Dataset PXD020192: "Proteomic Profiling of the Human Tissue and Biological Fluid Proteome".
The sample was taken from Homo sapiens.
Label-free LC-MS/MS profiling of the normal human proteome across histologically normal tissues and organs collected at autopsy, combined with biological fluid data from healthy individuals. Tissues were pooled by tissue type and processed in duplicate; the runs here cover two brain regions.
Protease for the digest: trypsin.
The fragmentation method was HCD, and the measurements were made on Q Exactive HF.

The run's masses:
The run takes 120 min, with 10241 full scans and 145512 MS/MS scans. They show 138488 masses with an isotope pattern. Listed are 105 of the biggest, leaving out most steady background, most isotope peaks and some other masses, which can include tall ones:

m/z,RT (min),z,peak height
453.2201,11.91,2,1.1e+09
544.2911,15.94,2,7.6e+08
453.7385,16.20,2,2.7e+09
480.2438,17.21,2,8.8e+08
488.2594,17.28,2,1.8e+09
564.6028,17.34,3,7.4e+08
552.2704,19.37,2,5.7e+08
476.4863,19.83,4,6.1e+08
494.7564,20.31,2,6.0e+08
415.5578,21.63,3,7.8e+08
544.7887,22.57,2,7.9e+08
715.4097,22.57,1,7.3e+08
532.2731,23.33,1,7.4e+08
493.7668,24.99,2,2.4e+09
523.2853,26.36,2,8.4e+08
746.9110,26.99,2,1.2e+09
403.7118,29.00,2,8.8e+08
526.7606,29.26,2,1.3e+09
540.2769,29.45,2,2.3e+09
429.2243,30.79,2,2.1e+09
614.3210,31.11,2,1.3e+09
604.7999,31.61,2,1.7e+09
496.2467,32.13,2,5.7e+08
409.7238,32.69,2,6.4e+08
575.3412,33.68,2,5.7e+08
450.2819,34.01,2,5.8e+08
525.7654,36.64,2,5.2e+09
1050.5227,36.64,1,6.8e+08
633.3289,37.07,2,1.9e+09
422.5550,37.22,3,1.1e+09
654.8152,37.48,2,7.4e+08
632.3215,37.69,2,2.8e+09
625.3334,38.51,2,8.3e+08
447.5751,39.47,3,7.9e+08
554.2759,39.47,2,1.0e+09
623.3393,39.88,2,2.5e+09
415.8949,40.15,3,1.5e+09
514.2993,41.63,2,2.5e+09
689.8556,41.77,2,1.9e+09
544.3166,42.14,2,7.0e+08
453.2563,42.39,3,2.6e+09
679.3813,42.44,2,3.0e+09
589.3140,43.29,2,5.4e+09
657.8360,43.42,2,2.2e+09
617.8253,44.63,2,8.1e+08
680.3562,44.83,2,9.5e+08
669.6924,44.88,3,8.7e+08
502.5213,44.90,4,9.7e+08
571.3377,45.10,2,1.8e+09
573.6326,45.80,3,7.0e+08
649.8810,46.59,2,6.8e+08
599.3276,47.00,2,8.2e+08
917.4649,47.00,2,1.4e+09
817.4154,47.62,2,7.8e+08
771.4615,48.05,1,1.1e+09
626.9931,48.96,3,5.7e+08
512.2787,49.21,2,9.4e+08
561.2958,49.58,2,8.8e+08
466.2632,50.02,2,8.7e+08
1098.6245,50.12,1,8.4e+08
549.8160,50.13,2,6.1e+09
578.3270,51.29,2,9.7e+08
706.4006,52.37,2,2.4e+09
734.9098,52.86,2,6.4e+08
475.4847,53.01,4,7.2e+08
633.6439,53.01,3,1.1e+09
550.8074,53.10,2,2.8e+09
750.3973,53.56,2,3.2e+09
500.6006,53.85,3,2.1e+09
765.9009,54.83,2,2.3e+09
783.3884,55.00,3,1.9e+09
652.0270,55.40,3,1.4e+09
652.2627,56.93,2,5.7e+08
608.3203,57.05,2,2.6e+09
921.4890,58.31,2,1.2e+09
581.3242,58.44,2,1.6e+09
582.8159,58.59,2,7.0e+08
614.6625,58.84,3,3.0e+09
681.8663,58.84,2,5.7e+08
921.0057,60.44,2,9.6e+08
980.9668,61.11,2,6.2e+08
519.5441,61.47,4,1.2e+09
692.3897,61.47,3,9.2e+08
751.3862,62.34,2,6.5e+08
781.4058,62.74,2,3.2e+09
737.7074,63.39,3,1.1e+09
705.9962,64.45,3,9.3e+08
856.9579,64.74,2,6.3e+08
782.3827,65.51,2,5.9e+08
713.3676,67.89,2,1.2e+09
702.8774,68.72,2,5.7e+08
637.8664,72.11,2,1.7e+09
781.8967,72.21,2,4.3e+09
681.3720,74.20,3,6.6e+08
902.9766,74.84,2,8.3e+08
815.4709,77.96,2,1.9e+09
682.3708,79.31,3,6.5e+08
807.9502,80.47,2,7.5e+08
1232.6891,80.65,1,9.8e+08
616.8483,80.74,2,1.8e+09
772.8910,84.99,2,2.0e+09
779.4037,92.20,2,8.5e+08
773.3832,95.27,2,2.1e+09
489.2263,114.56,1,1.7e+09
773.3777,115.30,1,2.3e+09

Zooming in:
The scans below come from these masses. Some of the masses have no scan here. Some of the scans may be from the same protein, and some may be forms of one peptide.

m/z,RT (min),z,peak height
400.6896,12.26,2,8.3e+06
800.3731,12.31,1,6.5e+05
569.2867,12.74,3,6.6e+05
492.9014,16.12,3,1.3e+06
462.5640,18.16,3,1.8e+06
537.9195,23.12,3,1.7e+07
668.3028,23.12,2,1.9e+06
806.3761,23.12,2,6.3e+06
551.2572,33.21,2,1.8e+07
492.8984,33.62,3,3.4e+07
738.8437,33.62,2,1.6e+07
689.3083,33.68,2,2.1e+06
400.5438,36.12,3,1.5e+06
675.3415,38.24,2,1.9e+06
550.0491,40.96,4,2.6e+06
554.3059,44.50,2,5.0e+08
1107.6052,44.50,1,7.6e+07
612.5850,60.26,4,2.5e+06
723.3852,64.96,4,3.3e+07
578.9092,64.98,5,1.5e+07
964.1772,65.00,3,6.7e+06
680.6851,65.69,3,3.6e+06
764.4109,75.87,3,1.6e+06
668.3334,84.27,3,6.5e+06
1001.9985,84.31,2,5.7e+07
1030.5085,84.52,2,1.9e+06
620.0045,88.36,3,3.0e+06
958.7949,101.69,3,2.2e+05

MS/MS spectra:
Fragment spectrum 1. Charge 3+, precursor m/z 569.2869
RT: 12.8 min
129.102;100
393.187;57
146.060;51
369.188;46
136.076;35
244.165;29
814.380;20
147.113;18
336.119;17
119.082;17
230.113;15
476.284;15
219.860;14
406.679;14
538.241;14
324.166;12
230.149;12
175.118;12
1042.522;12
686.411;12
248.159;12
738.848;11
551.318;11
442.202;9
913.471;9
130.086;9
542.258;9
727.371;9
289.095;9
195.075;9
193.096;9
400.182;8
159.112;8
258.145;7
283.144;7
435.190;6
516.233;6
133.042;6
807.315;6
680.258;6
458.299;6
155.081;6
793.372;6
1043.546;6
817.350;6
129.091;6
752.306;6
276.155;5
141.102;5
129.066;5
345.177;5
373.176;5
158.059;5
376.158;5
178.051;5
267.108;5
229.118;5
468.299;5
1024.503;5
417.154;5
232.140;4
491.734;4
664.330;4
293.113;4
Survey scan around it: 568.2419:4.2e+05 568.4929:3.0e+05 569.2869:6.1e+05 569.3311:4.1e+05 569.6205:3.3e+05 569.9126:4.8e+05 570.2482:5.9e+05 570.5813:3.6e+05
Best hit: TKDGYVEVSGKHEEK (99%)
Source protein: Heat shock protein beta-8 (HSPB8, Q9UJY1)
Peaks accounted for: 129.102 [y1-H2O]; 130.086 [y1-NH3]; 136.076 [Y immonium]; 147.113 [y1]; 230.149 [b2]; 258.145 [y2-H2O]; 276.155 [y2]; 345.177 [b3]; 542.258 [y4]; 664.330 [b6]; 727.371 [y6]; 738.848 [y13++]; 793.372 [b7]; 913.471 [y8]; 1024.503 [y9-H2O]; 1042.522 [y9]

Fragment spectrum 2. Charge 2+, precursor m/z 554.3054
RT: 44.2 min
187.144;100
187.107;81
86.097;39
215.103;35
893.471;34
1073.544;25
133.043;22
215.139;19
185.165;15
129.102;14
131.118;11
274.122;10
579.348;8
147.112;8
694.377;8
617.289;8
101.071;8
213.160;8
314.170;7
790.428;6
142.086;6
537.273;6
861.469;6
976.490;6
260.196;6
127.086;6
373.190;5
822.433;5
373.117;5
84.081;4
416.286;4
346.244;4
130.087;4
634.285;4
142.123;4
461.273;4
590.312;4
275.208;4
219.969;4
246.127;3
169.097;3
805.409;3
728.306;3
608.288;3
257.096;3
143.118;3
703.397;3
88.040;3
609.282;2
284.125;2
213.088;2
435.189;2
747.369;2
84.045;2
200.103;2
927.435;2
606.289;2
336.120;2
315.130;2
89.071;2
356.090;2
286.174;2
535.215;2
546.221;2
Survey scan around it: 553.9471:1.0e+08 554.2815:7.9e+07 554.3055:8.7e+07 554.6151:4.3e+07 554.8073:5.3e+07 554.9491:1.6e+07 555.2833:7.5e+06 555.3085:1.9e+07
Best hit: TIAQDYGVLK (99%)
Source protein: Peroxiredoxin-1 (PRDX1, Q06830)
Peaks accounted for: 84.045 [Q-NH3 immonium]; 84.081 [K-NH3 immonium]; 86.097 [L/I immonium]; 88.040 [D immonium]; 101.071 [Q immonium]; 129.102 [y1-H2O]; 130.087 [y1-NH3]; 147.112 [y1]; 187.144 [a2]; 215.139 [b2]; 260.196 [y2]; 286.174 [b3]; 315.130 [internal AQD]; 336.120 [internal DYG]; 416.286 [y4]; 435.189 [internal DYGV]; 579.348 [y5]; 694.377 [y6]; 805.409 [y7-NH3]; 822.433 [y7]; 893.471 [y8]
Probably co-isolated: DVVIC[Carbamidomethyl]PDASLEDAKK [z=3] - 215.103 [b2]; 275.208 [y2]; 314.170 [b3]; 346.244 [y3]; 461.273 [y4]; 590.312 [y5]; 703.397 [y6]; 790.428 [y7]; 861.469 [y8]; 976.490 [y9]; 1073.544 [y10]

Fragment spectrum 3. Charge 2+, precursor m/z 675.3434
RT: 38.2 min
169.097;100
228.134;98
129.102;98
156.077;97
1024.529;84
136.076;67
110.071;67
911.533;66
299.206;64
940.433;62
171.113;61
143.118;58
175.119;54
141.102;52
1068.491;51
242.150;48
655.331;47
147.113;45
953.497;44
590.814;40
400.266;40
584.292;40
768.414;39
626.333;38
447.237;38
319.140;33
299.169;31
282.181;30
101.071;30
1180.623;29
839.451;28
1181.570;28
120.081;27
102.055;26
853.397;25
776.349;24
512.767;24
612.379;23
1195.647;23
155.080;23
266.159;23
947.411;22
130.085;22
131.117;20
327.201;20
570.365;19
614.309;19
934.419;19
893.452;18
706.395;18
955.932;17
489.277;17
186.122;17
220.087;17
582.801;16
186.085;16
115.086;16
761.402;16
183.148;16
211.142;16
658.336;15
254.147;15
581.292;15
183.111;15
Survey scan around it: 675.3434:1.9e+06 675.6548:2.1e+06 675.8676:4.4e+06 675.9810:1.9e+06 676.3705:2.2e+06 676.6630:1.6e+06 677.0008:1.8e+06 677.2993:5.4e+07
Best hit: PAIQSSALYEDR (99%)
Source protein: Argininosuccinate synthase (ASS1, P00966)
Peaks accounted for: 101.071 [Q immonium]; 102.055 [E immonium]; 136.076 [Y immonium]; 141.102 [a2]; 169.097 [b2]; 175.119 [y1]; 282.181 [b3]; 655.331 [b7]; 768.414 [b8]; 853.397 [y7]; 940.433 [y8]; 1068.491 [y9]; 1181.570 [y10]

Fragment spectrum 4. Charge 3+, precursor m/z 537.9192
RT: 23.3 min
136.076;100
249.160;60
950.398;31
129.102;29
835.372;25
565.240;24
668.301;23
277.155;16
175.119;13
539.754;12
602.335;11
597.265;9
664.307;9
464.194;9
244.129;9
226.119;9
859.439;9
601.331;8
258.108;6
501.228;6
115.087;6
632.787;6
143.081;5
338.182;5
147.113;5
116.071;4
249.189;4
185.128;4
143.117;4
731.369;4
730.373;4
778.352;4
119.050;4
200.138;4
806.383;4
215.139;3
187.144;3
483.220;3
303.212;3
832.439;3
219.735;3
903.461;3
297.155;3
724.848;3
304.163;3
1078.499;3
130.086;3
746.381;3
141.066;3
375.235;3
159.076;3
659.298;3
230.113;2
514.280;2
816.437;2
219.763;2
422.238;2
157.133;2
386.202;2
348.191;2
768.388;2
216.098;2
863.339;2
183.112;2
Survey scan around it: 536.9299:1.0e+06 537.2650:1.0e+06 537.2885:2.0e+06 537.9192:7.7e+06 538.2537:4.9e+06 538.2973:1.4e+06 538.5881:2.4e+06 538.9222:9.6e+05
Best hit: YLAADKDGNVTC[Carbamidomethyl]ER (99%)
Source protein: Fascin (FSCN1, Q16658)
Peaks accounted for: 115.087 [internal AA-CO]; 136.076 [Y immonium]; 143.081 [internal AA]; 157.133 [internal LA-CO]; 175.119 [y1]; 185.128 [internal LA]; 244.129 [internal DK]; 249.160 [a2]; 258.108 [internal AAD]; 277.155 [b2]; 304.163 [y2]; 348.191 [b3]; 386.202 [internal AADK]; 464.194 [y3]; 539.754 [y9++]; 565.240 [y4]; 597.265 [y10++]; 632.787 [y11++]; 659.298 [y12-H2O++]; 664.307 [y5]; 668.301 [y12++]; 724.848 [y13++]; 778.352 [y6]; 835.372 [y7]; 950.398 [y8]; 1078.499 [y9]

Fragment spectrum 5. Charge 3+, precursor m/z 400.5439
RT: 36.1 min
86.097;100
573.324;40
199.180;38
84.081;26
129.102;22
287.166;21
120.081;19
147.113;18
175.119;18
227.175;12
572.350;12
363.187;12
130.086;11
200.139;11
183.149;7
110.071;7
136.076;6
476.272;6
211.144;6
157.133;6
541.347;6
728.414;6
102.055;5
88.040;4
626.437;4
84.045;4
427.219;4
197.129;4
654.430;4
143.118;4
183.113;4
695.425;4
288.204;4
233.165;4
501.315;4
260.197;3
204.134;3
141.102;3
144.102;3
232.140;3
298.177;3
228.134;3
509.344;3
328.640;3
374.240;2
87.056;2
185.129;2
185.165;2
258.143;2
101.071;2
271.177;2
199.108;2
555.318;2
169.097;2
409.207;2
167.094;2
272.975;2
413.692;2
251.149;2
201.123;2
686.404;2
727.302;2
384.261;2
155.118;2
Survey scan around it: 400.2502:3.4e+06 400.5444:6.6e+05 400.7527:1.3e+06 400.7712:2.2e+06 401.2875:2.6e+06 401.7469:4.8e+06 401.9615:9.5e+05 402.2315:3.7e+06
Best hit: no reliable match

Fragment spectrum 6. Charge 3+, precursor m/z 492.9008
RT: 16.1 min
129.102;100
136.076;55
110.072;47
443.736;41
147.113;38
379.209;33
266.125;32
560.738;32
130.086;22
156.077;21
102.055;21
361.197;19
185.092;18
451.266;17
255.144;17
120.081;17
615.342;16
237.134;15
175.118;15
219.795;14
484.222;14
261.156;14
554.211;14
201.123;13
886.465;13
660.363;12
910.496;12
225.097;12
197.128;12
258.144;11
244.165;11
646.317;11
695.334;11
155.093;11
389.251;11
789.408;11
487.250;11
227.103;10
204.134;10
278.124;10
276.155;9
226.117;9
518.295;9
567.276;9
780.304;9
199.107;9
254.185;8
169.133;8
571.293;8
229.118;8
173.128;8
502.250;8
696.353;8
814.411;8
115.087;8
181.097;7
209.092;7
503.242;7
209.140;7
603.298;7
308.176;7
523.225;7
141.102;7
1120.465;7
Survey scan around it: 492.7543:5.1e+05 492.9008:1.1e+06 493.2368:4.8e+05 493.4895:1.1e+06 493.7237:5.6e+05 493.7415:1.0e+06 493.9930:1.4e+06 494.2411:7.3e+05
Best hit: DGYVEVSGKHEEK (80%)
Source protein: Heat shock protein beta-8 (HSPB8, Q9UJY1), if the peptide is right
Peaks accounted for: 102.055 [E immonium]; 110.072 [H immonium]; 129.102 [y1-H2O]; 130.086 [y1-NH3]; 136.076 [Y immonium]; 147.113 [y1]; 258.144 [y2-H2O]; 276.155 [y2]; 571.293 [y10++]; 814.411 [y7]

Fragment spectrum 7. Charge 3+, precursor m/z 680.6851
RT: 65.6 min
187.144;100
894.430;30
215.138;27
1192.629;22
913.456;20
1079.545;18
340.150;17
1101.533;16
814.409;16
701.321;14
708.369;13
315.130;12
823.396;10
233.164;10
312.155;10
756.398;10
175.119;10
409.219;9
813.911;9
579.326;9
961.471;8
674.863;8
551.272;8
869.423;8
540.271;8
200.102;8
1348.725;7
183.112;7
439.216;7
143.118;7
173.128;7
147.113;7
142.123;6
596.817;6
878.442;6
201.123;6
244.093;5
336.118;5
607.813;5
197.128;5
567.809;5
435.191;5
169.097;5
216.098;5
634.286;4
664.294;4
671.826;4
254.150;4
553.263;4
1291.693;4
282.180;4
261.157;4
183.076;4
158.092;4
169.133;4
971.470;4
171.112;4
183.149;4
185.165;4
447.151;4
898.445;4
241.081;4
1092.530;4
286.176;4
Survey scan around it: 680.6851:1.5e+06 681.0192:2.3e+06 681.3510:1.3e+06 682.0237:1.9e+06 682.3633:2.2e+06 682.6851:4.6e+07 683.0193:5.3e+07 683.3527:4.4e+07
Compared with scan 2, this peptide measures about 932.44 Da heavier. Recurring here: that scan's b2 and b3. Moved by the same mass: scan 2's y1 to 1079.545 (y9 here), y2 to 1192.629 (y10 here), y4 to 1348.725 (y12 here).
Best hit: TIAQDYGVLK[Carbamidomethyl]ADEGISFR (90%)
Source protein: Peroxiredoxin-1 (PRDX1, Q06830)
Peaks accounted for: 143.118 [internal GI-CO]; 158.092 [y1-NH3]; 171.112 [internal GI]; 173.128 [internal IS-CO]; 175.119 [y1]; 183.112 [internal IS-H2O]; 187.144 [a2]; 197.128 [b2-H2O]; 200.102 [internal AQ]; 201.123 [internal IS]; 215.138 [b2]; 216.098 [internal QD-CO]; 244.093 [internal QD]; 286.176 [b3]; 315.130 [internal AQD]; 336.118 [internal DYG]; 409.219 [y3]; 540.271 [y9++]; 579.326 [y5]; 596.817 [y10++]; 674.863 [y12++]; 708.369 [y6]; 756.398 [y13++]; 813.911 [y14++]; 814.409 [y14++ M+1]; 823.396 [y7]; 869.423 [y15-NH3++]; 894.430 [y8]; 913.456 [y16++]; 961.471 [y17-NH3++]; 1079.545 [y9]; 1192.629 [y10]; 1291.693 [y11]; 1348.725 [y12]

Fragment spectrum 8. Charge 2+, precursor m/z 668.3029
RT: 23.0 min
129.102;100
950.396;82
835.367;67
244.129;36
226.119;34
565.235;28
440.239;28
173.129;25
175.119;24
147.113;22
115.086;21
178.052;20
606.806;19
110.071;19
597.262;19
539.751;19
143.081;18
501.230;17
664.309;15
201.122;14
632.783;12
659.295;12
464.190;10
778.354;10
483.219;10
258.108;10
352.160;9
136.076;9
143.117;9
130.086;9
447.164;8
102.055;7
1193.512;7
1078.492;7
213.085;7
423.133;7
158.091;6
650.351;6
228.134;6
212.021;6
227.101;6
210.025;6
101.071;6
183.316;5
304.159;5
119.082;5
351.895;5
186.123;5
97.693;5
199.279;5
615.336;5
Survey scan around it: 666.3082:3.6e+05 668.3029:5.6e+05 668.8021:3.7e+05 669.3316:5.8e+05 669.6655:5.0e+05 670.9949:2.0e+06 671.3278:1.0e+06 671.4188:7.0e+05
Against scan 4, this peptide measures about 276.14 Da lighter. The two peak together, so the shorter may have broken off the longer in the ion source. Recurring here: scan 4's y5, y6, y7, y8, y9, y9++, y10++ and y11++.
Best hit: AADKDGNVTC[Carbamidomethyl]ER (99%)
Source protein: Fascin (FSCN1, Q16658)
Peaks accounted for: 102.055 [E immonium]; 115.086 [a2]; 143.081 [b2]; 158.091 [y1-NH3]; 173.129 [internal VT-CO]; 175.119 [y1]; 201.122 [internal VT]; 244.129 [internal DK]; 258.108 [b3]; 304.159 [y2]; 447.164 [y3-NH3]; 464.190 [y3]; 483.219 [b5-H2O]; 501.230 [b5]; 539.751 [y9++]; 565.235 [y4]; 597.262 [y10++]; 632.783 [y11++]; 659.295 [p-H2O++]; 664.309 [y5]; 778.354 [y6]; 835.367 [y7]; 950.396 [y8]; 1078.492 [y9]; 1193.512 [y10]

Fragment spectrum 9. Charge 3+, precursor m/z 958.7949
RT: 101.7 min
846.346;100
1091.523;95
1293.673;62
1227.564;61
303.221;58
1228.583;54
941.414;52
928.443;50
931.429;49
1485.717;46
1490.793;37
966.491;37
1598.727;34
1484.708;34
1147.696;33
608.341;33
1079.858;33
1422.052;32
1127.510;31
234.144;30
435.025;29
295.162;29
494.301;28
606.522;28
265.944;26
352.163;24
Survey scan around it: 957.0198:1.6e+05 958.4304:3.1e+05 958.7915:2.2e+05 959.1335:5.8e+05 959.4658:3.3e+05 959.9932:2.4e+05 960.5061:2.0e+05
Best hit: AETGKC[Carbamidomethyl]PALYWLSGLTC[Carbamidomethyl]TEQNFISK (90%)
Source protein: S-formylglutathione hydrolase (ESD, P10768)
Peaks accounted for: 234.144 [y2]; 494.301 [y4]; 608.341 [y5]; 928.443 [b9]; 966.491 [y8]; 1091.523 [b10]; 1227.564 [y10]; 1484.708 [y13]; 1485.717 [y13 M+1]

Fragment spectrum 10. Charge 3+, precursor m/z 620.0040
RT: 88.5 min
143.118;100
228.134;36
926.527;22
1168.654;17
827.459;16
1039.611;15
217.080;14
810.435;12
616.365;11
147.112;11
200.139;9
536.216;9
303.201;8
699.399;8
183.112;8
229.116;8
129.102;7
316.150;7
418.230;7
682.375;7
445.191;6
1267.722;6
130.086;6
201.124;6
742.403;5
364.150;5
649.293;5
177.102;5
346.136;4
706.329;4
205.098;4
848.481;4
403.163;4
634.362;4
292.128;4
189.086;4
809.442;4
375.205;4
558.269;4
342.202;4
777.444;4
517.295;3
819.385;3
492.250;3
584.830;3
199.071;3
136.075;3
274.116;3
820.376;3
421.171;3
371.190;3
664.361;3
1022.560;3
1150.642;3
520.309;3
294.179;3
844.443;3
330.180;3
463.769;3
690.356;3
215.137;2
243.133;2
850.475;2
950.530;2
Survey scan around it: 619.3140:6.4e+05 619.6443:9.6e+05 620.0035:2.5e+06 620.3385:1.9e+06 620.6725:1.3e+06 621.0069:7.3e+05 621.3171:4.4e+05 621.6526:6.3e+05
Best hit: GQYLEMPLPLLPMDLK (40%)
Source protein: Collagen alpha-2(VIII) chain (COL8A2, P25067), if the peptide is right
Peaks accounted for: 129.102 [y1-H2O]; 130.086 [y1-NH3]; 136.075 [Y immonium]; 147.112 [y1]; 463.769 [y8++]; 520.309 [y9++]; 634.362 [y11++]; 690.356 [y12-NH3++]; 819.385 [b7]; 926.527 [y8]; 1039.611 [y9]; 1267.722 [y11]

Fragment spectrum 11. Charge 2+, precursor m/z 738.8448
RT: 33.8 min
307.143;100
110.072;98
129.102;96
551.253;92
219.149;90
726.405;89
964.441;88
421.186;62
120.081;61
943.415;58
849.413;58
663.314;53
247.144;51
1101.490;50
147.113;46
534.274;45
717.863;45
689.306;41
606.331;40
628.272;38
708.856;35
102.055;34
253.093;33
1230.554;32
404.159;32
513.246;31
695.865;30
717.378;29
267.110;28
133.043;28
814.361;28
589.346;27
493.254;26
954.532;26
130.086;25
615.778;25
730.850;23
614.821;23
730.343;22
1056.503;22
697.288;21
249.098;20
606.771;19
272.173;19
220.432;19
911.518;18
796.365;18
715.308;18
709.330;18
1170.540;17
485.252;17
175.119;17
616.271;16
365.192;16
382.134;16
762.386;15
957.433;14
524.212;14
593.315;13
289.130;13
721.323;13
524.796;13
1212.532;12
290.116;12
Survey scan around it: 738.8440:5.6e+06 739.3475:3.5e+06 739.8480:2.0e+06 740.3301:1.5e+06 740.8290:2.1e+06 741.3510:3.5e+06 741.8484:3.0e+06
Best hit: VFEHDSVELNC[Carbamidomethyl]K (99%)
Source protein: S-formylglutathione hydrolase (ESD, P10768)
Peaks accounted for: 102.055 [E immonium]; 110.072 [H immonium]; 120.081 [F immonium]; 129.102 [y1-H2O]; 130.086 [y1-NH3]; 133.043 [C(cam) immonium]; 147.113 [y1]; 219.149 [a2]; 247.144 [b2]; 249.098 [internal EH-H2O]; 253.093 [internal HD]; 267.110 [internal EH]; 290.116 [y2-NH3]; 307.143 [y2]; 382.134 [internal EHD]; 404.159 [y3-NH3]; 421.186 [y3]; 485.252 [a4]; 513.246 [b4]; 534.274 [y4]; 551.253 [y9++]; 606.771 [y10-H2O++]; 615.778 [y10++]; 628.272 [b5]; 663.314 [y5]; 689.306 [y11++]; 697.288 [b6-H2O]; 715.308 [b6]; 762.386 [y6]; 796.365 [b7-H2O]; 849.413 [y7]; 943.415 [b8]; 964.441 [y8]; 1056.503 [b9]; 1101.490 [y9]; 1170.540 [b10]; 1212.532 [y10-H2O]; 1230.554 [y10]

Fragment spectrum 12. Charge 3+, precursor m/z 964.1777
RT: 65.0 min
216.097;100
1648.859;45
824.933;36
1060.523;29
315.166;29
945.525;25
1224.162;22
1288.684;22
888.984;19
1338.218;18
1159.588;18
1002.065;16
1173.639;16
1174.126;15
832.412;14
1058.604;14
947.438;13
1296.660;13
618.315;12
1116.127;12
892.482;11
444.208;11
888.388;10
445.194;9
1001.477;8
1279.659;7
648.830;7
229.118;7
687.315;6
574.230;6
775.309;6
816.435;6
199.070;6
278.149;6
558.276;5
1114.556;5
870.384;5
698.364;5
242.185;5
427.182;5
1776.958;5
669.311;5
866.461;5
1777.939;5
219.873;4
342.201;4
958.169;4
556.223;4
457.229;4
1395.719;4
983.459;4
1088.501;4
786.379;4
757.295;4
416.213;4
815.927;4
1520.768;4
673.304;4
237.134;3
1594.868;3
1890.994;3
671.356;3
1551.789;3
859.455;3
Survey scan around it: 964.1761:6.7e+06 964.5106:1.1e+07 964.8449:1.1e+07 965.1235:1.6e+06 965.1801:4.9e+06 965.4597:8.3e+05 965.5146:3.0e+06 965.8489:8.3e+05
Best hit: SQVETDDLILKPGVVHVIDVDRGEEK (99%)
Source protein: Aquaporin-4 (AQP4, P55087)
Peaks accounted for: 199.070 [b2-NH3]; 216.097 [b2]; 229.118 [internal VE]; 237.134 [internal VH]; 242.185 [internal LK]; 315.166 [b3]; 342.201 [internal DLI]; 416.213 [a4]; 427.182 [b4-NH3]; 444.208 [b4]; 445.194 [y4-NH3]; 457.229 [internal DDLI]; 618.315 [y5]; 648.830 [y11++]; 698.364 [y12++]; 757.295 [b7-H2O]; 775.309 [b7]; 815.927 [y15-H2O++]; 816.435 [y15-NH3++]; 824.933 [y15++]; 832.412 [y7]; 859.455 [y23+++]; 866.461 [b16++]; 870.384 [b8-H2O]; 888.388 [b8]; 888.984 [y16++]; 892.482 [y24+++]; 945.525 [y17++]; 947.438 [y8]; 958.169 [p-H2O+++]; 983.459 [b9-H2O]; 1001.477 [b9]; 1002.065 [y18++]; 1058.604 [y19++]; 1060.523 [y9]; 1114.556 [b10]; 1116.127 [y20++]; 1159.588 [y10]; 1173.639 [y21++]; 1224.162 [y22++]; 1279.659 [y23-H2O++]; 1288.684 [y23++]; 1296.660 [y11]; 1338.218 [y24++]; 1395.719 [y12]; 1551.789 [y14]; 1594.868 [b15]; 1648.859 [y15]; 1776.958 [y16]

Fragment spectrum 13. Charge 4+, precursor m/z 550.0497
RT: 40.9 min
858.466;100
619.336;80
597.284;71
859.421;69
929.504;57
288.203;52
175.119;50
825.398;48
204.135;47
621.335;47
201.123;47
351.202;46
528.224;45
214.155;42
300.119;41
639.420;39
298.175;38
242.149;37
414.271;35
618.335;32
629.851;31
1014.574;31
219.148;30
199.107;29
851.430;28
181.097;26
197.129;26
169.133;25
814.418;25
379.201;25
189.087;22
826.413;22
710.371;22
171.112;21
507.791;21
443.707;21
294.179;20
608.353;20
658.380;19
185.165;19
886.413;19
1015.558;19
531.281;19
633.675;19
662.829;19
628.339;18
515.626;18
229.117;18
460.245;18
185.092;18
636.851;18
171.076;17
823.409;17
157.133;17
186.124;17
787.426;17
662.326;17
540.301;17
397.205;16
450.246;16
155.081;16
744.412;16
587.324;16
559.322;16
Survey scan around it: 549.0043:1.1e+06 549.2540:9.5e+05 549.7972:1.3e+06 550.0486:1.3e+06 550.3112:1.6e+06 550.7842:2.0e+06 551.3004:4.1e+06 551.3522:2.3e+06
Best hit: TPVPSDIDISRSC[Carbamidomethyl]KPKPIGK isolated at M+2 (90%)
Source protein: C-1-tetrahydrofolate synthase, cytoplasmic (MTHFD1, P11586)
Peaks accounted for: 171.112 [a2]; 181.097 [b2-H2O]; 186.124 [y2-H2O]; 199.107 [b2]; 204.135 [y2]; 294.179 [internal PVP]; 298.175 [b3]; 300.119 [internal PSD]; 414.271 [y4]; 507.791 [y9++]; 597.284 [b6]; 639.420 [y6]; 710.371 [b7]; 825.398 [b8]; 1014.574 [y9]

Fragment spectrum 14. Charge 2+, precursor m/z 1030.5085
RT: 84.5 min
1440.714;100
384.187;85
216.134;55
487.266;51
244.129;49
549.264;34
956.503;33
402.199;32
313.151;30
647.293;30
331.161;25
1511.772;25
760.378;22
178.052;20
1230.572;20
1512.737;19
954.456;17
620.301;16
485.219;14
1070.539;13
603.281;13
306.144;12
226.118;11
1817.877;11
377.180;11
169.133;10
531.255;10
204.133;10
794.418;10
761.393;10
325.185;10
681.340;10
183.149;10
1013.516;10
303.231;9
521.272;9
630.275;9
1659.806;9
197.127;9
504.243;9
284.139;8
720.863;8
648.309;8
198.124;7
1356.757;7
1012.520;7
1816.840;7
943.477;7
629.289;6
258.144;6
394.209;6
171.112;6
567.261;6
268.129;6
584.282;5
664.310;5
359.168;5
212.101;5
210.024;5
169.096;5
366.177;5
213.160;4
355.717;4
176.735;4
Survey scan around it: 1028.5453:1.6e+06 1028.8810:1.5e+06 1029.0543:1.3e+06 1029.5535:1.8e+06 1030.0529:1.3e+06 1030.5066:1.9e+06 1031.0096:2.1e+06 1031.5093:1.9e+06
Best hit: [Carbamidomethyl]-SVSAFAPIC[Carbamidomethyl]NPVLC[Carbamidomethyl]PWGK (70%)
Source protein: S-formylglutathione hydrolase (ESD, P10768), if the peptide is right
Peaks accounted for: 169.096 [internal AP]; 169.133 [internal PV-CO]; 197.127 [internal PV]; 204.133 [y2]; 212.101 [internal NP]; 213.160 [internal VL]; 216.134 [a2]; 226.118 [b2-H2O]; 244.129 [b2]; 258.144 [internal VSA]; 284.139 [internal PW]; 306.144 [internal SAF]; 313.151 [b3-H2O]; 331.161 [b3]; 377.180 [internal SAFA]; 384.187 [b4-H2O]; 402.199 [b4]; 485.219 [internal PIC[Carbamidomethyl]N]; 487.266 [y4]; 521.272 [a5]; 531.255 [b5-H2O]; 549.264 [b5]; 620.301 [b6]; 630.275 [y5-NH3]; 647.293 [y5]; 681.340 [internal PIC[Carbamidomethyl]NPV]; 720.863 [y12++]; 760.378 [y6]; 956.503 [y8]; 1070.539 [y9]; 1230.572 [y10]; 1440.714 [y12]; 1511.772 [y13]

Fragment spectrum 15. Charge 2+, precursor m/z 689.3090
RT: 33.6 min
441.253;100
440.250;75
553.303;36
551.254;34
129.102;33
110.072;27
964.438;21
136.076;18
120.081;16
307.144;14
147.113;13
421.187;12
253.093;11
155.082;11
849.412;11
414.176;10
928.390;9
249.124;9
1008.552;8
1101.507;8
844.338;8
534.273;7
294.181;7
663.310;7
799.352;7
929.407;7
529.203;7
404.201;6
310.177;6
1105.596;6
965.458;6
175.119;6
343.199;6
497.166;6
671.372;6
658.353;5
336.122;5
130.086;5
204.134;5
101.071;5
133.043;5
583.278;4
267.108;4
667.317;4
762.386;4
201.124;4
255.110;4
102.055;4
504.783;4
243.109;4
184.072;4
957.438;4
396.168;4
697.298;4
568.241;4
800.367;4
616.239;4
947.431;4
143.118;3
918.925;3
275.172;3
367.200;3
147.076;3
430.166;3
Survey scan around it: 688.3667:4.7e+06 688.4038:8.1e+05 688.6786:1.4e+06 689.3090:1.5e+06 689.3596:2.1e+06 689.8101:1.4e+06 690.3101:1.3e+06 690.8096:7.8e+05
Relative to scan 11, the neutral mass is about 99.07 Da lighter. The peaks in common include scan 11's y3, y4, y5, y6, y7, y8, y9 and y9++. Shifted by that mass: that scan's b4 to 414.176 (b3 here), b5 to 529.203 (b4 here), b6 to 616.239 (b5 here), b8 to 844.338 (b7 here), b9 to 957.438 (b8 here).
Best hit: FEHDSVELNC[Carbamidomethyl]K (99%)
Source protein: S-formylglutathione hydrolase (ESD, P10768)
Peaks accounted for: 102.055 [E immonium]; 110.072 [H immonium]; 120.081 [F immonium]; 129.102 [y1-H2O]; 130.086 [y1-NH3]; 133.043 [C(cam) immonium]; 147.113 [y1]; 249.124 [a2]; 307.144 [y2]; 396.168 [b3-H2O]; 414.176 [b3]; 421.187 [y3]; 529.203 [b4]; 534.273 [y4]; 551.254 [y9++]; 616.239 [b5]; 663.310 [y5]; 697.298 [b6-H2O]; 762.386 [y6]; 844.338 [b7]; 849.412 [y7]; 947.431 [y8-NH3]; 957.438 [b8]; 964.438 [y8]; 1101.507 [y9]

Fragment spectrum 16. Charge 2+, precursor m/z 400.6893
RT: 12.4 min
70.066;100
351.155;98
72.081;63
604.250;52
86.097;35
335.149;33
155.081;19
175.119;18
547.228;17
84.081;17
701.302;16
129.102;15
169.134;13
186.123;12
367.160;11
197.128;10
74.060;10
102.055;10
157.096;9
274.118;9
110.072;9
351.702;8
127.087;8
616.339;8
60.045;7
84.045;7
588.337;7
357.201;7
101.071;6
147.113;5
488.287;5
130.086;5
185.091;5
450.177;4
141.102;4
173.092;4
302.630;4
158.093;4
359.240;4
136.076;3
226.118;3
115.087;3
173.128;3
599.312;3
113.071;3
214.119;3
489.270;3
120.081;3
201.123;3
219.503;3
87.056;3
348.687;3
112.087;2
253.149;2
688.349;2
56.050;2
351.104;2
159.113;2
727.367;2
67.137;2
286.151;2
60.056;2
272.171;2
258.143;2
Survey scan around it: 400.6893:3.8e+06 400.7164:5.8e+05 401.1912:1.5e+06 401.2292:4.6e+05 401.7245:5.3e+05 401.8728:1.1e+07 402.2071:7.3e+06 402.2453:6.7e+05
Best hit: VPGPDC[Carbamidomethyl]R (99%)
Source protein: Fascin (FSCN1, Q16658)
Peaks accounted for: 70.066 [P immonium]; 72.081 [V immonium]; 112.087 [R-NH3 immonium]; 127.087 [internal PG-CO]; 155.081 [internal PG]; 158.093 [y1-NH3]; 169.134 [a2]; 175.119 [y1]; 197.128 [b2]; 274.118 [y4++]; 302.630 [y5++]; 335.149 [y2]; 351.155 [y6++]; 367.160 [internal PGPD]; 450.177 [y3]; 547.228 [y4]; 604.250 [y5]; 701.302 [y6]

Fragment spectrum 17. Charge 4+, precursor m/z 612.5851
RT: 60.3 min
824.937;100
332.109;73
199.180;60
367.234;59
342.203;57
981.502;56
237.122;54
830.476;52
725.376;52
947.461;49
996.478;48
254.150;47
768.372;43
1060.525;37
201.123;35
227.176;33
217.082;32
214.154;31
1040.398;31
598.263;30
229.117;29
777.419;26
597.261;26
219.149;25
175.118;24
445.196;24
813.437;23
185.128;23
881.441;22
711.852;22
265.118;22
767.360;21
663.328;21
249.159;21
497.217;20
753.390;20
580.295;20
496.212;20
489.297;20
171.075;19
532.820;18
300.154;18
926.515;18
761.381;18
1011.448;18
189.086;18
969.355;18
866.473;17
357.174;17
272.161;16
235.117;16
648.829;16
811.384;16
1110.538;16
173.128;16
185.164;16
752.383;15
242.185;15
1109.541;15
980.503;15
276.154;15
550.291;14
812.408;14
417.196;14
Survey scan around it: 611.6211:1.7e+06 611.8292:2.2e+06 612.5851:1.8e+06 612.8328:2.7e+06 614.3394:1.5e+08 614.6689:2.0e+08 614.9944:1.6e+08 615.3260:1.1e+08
Compared with scan 12, this peptide measures about 443.20 Da lighter. The peaks in common include that scan's y9, y11++ and y15++. Shifted by that mass: that scan's b7 to 332.109 (b3 here), b8 to 445.196 (b4 here).
Best hit: TDDLILKPGVVHVIDVDRGEEK (90%)
Source protein: Aquaporin-4 (AQP4, P55087)
Peaks accounted for: 189.086 [a2]; 217.082 [b2]; 254.150 [internal PGV]; 276.154 [y2]; 332.109 [b3]; 342.203 [internal DLI]; 417.196 [a4]; 445.196 [b4]; 550.291 [y15+++]; 580.295 [y10++]; 648.829 [y11++]; 824.937 [y15++]; 1060.525 [y9]

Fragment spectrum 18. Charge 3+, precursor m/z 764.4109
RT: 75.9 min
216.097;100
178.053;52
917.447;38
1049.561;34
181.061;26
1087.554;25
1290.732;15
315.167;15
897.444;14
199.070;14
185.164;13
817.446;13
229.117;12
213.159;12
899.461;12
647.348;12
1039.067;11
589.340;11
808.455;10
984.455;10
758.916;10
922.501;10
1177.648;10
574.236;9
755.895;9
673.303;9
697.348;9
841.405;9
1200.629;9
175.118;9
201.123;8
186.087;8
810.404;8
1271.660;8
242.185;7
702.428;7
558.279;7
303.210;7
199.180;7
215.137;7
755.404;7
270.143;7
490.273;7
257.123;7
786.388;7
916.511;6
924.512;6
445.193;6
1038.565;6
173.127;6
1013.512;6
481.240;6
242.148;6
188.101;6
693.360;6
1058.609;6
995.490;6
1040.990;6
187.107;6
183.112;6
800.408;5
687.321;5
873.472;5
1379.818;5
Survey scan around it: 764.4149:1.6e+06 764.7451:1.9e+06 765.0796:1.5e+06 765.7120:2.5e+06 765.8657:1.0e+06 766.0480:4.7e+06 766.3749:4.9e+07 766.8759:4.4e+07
Against scan 12, this peptide measures about 599.30 Da lighter. Recurring here: scan 12's b2 and b3. Moved by the same mass, divided by the ion's charge: scan 12's y11 to 697.348 (y6 here), y15 to 1049.561 (y10 here), y16 to 1177.648 (y11 here), y16++ to 589.340 (y11++ here), y18++ to 702.428 (y13++ here).
Best hit: SQVETDDLILKPGVVHVIDVD (90%)
Source protein: Aquaporin-4 (AQP4, P55087)
Peaks accounted for: 188.101 [a2]; 199.070 [b2-NH3]; 216.097 [b2]; 315.167 [b3]; 445.193 [internal VETD]; 490.273 [internal PGVVH]; 589.340 [y11++]; 697.348 [y6]; 702.428 [y13++]; 924.512 [y17++]; 984.455 [b9-NH3]; 1038.565 [y19++]; 1039.067 [y19++ M+1]; 1049.561 [y10]; 1177.648 [y11]; 1290.732 [y12]

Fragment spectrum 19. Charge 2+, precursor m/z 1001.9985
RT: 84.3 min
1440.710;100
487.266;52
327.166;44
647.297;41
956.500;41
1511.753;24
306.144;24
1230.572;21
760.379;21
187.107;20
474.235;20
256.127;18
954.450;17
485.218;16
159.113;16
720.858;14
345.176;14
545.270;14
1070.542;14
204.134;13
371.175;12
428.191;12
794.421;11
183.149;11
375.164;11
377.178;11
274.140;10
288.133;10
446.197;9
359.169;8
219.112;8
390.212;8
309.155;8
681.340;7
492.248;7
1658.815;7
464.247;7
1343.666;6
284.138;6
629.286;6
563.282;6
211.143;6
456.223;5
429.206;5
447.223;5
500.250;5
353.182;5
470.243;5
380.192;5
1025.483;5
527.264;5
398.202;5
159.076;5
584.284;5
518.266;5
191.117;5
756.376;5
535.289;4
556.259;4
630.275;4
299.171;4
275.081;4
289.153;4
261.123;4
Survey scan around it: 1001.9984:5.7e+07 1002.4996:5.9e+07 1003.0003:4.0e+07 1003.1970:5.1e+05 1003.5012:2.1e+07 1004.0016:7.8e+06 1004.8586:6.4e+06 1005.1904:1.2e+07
Best hit: SVSAFAPIC[Carbamidomethyl]NPVLC[Carbamidomethyl]PWGK (99%)
Source protein: S-formylglutathione hydrolase (ESD, P10768)
Peaks accounted for: 159.076 [internal SA]; 159.113 [a2]; 183.149 [internal PI-CO]; 187.107 [b2]; 191.117 [internal AF-CO]; 204.134 [y2]; 211.143 [internal PI]; 219.112 [internal AF]; 256.127 [b3-H2O]; 274.140 [b3]; 275.081 [internal C[Carbamidomethyl]N]; 284.138 [internal PW]; 288.133 [internal SAF-H2O]; 306.144 [internal SAF]; 327.166 [b4-H2O]; 345.176 [b4]; 371.175 [internal PIC[Carbamidomethyl]]; 390.212 [y3]; 464.247 [a5]; 470.243 [y4-NH3]; 474.235 [b5-H2O]; 485.218 [internal PIC[Carbamidomethyl]N]; 487.266 [y4]; 492.248 [b5]; 527.264 [y9-NH3++]; 535.289 [a6]; 545.270 [b6-H2O]; 563.282 [b6]; 630.275 [y5-NH3]; 647.297 [y5]; 681.340 [internal PIC[Carbamidomethyl]NPV]; 720.858 [y12++]; 756.376 [y13++]; 760.379 [y6]; 956.500 [y8]; 1070.542 [y9]; 1230.572 [y10]; 1343.666 [y11]; 1440.710 [y12]; 1511.753 [y13]; 1658.815 [y14]

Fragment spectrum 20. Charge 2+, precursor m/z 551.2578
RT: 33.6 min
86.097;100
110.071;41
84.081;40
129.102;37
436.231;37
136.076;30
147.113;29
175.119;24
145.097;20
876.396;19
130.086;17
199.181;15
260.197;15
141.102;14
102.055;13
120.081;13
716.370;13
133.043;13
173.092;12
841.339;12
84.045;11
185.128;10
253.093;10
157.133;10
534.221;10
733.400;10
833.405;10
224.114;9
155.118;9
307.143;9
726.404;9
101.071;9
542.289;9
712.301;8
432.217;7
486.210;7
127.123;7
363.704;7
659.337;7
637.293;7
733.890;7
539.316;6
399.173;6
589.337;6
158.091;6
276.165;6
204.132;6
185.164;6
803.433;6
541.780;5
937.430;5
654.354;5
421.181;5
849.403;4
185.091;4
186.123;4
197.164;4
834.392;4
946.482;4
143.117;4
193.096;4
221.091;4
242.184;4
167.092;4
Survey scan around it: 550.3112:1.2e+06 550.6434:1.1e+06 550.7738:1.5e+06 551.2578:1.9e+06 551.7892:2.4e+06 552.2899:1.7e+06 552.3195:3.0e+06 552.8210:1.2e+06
Best hit: HDSVELNC[Carbamidomethyl]K (40%)
Source protein: S-formylglutathione hydrolase (ESD, P10768), if the peptide is right
Peaks accounted for: 84.045 [E-H2O immonium]; 84.081 [K-NH3 immonium]; 86.097 [L/I immonium]; 102.055 [E immonium]; 110.071 [H immonium]; 129.102 [y1-H2O]; 130.086 [y1-NH3]; 133.043 [C(cam) immonium]; 147.113 [y1]; 253.093 [b2]; 307.143 [y2]; 421.181 [y3]; 849.403 [y7]

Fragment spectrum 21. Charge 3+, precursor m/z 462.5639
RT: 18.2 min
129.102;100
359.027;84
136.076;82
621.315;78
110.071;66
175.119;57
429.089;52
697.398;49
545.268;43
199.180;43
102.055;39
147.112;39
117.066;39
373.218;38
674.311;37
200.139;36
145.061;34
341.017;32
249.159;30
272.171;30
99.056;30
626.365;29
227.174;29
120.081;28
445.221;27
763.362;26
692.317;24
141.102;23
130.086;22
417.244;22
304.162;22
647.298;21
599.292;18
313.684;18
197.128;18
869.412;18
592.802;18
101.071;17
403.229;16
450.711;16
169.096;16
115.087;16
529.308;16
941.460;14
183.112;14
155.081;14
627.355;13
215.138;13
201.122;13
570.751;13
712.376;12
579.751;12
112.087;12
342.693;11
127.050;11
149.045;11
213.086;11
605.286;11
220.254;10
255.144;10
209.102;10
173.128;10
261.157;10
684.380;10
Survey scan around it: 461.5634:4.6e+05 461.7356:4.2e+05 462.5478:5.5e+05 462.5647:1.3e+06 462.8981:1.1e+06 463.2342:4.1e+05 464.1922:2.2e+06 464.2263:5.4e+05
Best hit: GSGSRPGIEGDTPR (99%)
Source protein: Isoform LCRMP-4 of Dihydropyrimidinase-related protein 3 (DPYSL3, Q14195-2)
Peaks accounted for: 102.055 [E immonium]; 112.087 [R-NH3 immonium]; 117.066 [a2]; 127.050 [b2-H2O]; 145.061 [b2]; 175.119 [y1]; 255.144 [y2-NH3]; 272.171 [y2]; 373.218 [y3]; 445.221 [b5]; 545.268 [y5]; 592.802 [y11++]; 599.292 [b7]; 621.315 [y12++]; 674.311 [y6]; 684.380 [a8]; 712.376 [b8]; 941.460 [y9]

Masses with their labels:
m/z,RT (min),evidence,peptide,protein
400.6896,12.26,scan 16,VPGPDC[Carbamidomethyl]R,FSCN1
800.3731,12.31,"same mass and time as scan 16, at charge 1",VPGPDC[Carbamidomethyl]R,FSCN1
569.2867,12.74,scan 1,TKDGYVEVSGKHEEK,HSPB8
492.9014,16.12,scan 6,DGYVEVSGKHEEK (uncertain),"HSPB8, if the peptide is right"
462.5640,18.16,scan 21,GSGSRPGIEGDTPR,DPYSL3
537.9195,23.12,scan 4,YLAADKDGNVTC[Carbamidomethyl]ER,FSCN1
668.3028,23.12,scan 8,AADKDGNVTC[Carbamidomethyl]ER,FSCN1
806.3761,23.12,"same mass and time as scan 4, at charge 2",YLAADKDGNVTC[Carbamidomethyl]ER,FSCN1
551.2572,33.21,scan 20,HDSVELNC[Carbamidomethyl]K (only a guess),"ESD, if the peptide is right"
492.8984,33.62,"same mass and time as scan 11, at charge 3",VFEHDSVELNC[Carbamidomethyl]K,ESD
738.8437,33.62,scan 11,VFEHDSVELNC[Carbamidomethyl]K,ESD
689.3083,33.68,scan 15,FEHDSVELNC[Carbamidomethyl]K,ESD
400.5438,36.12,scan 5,unknown,-
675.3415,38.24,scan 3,PAIQSSALYEDR,ASS1
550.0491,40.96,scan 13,TPVPSDIDISRSC[Carbamidomethyl]KPKPIGK isolated at M+2,MTHFD1
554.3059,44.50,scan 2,TIAQDYGVLK,PRDX1
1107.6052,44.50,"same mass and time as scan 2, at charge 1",TIAQDYGVLK,PRDX1
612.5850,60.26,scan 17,TDDLILKPGVVHVIDVDRGEEK,AQP4
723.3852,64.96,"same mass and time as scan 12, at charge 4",SQVETDDLILKPGVVHVIDVDRGEEK,AQP4
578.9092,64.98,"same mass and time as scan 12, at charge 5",SQVETDDLILKPGVVHVIDVDRGEEK,AQP4
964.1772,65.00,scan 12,SQVETDDLILKPGVVHVIDVDRGEEK,AQP4
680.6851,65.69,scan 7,TIAQDYGVLK[Carbamidomethyl]ADEGISFR,PRDX1
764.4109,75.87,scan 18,SQVETDDLILKPGVVHVIDVD,AQP4
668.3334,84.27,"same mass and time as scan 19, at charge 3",SVSAFAPIC[Carbamidomethyl]NPVLC[Carbamidomethyl]PWGK,ESD
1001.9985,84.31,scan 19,SVSAFAPIC[Carbamidomethyl]NPVLC[Carbamidomethyl]PWGK,ESD
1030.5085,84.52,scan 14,[Carbamidomethyl]-SVSAFAPIC[Carbamidomethyl]NPVLC[Carbamidomethyl]PWGK (uncertain),"ESD, if the peptide is right"
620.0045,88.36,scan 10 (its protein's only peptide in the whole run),GQYLEMPLPLLPMDLK (only a guess),"COL8A2, if the peptide is right (rests on one peptide)"
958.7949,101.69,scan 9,AETGKC[Carbamidomethyl]PALYWLSGLTC[Carbamidomethyl]TEQNFISK,ESD

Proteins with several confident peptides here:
- Scans 2 and 7: 2 peptides of Peroxiredoxin-1 (PRDX1, Q06830). These scans cover residues 111-128 of its 199 residues.
- Scans 4, 8 and 16: 3 peptides of Fascin (FSCN1, Q16658). These scans cover residues 69-82 and 84-90 of its 493 residues.
- Scans 9, 11, 15 and 19: 4 peptides of S-formylglutathione hydrolase (ESD, P10768). These scans cover residues 18-29, 40-64 and 168-185 of its 282 residues. Scans 14 and 20 may belong here too.
- Scans 12, 17 and 18: 3 peptides of Aquaporin-4 (AQP4, P55087). These scans cover residues 285-310 of its 323 residues.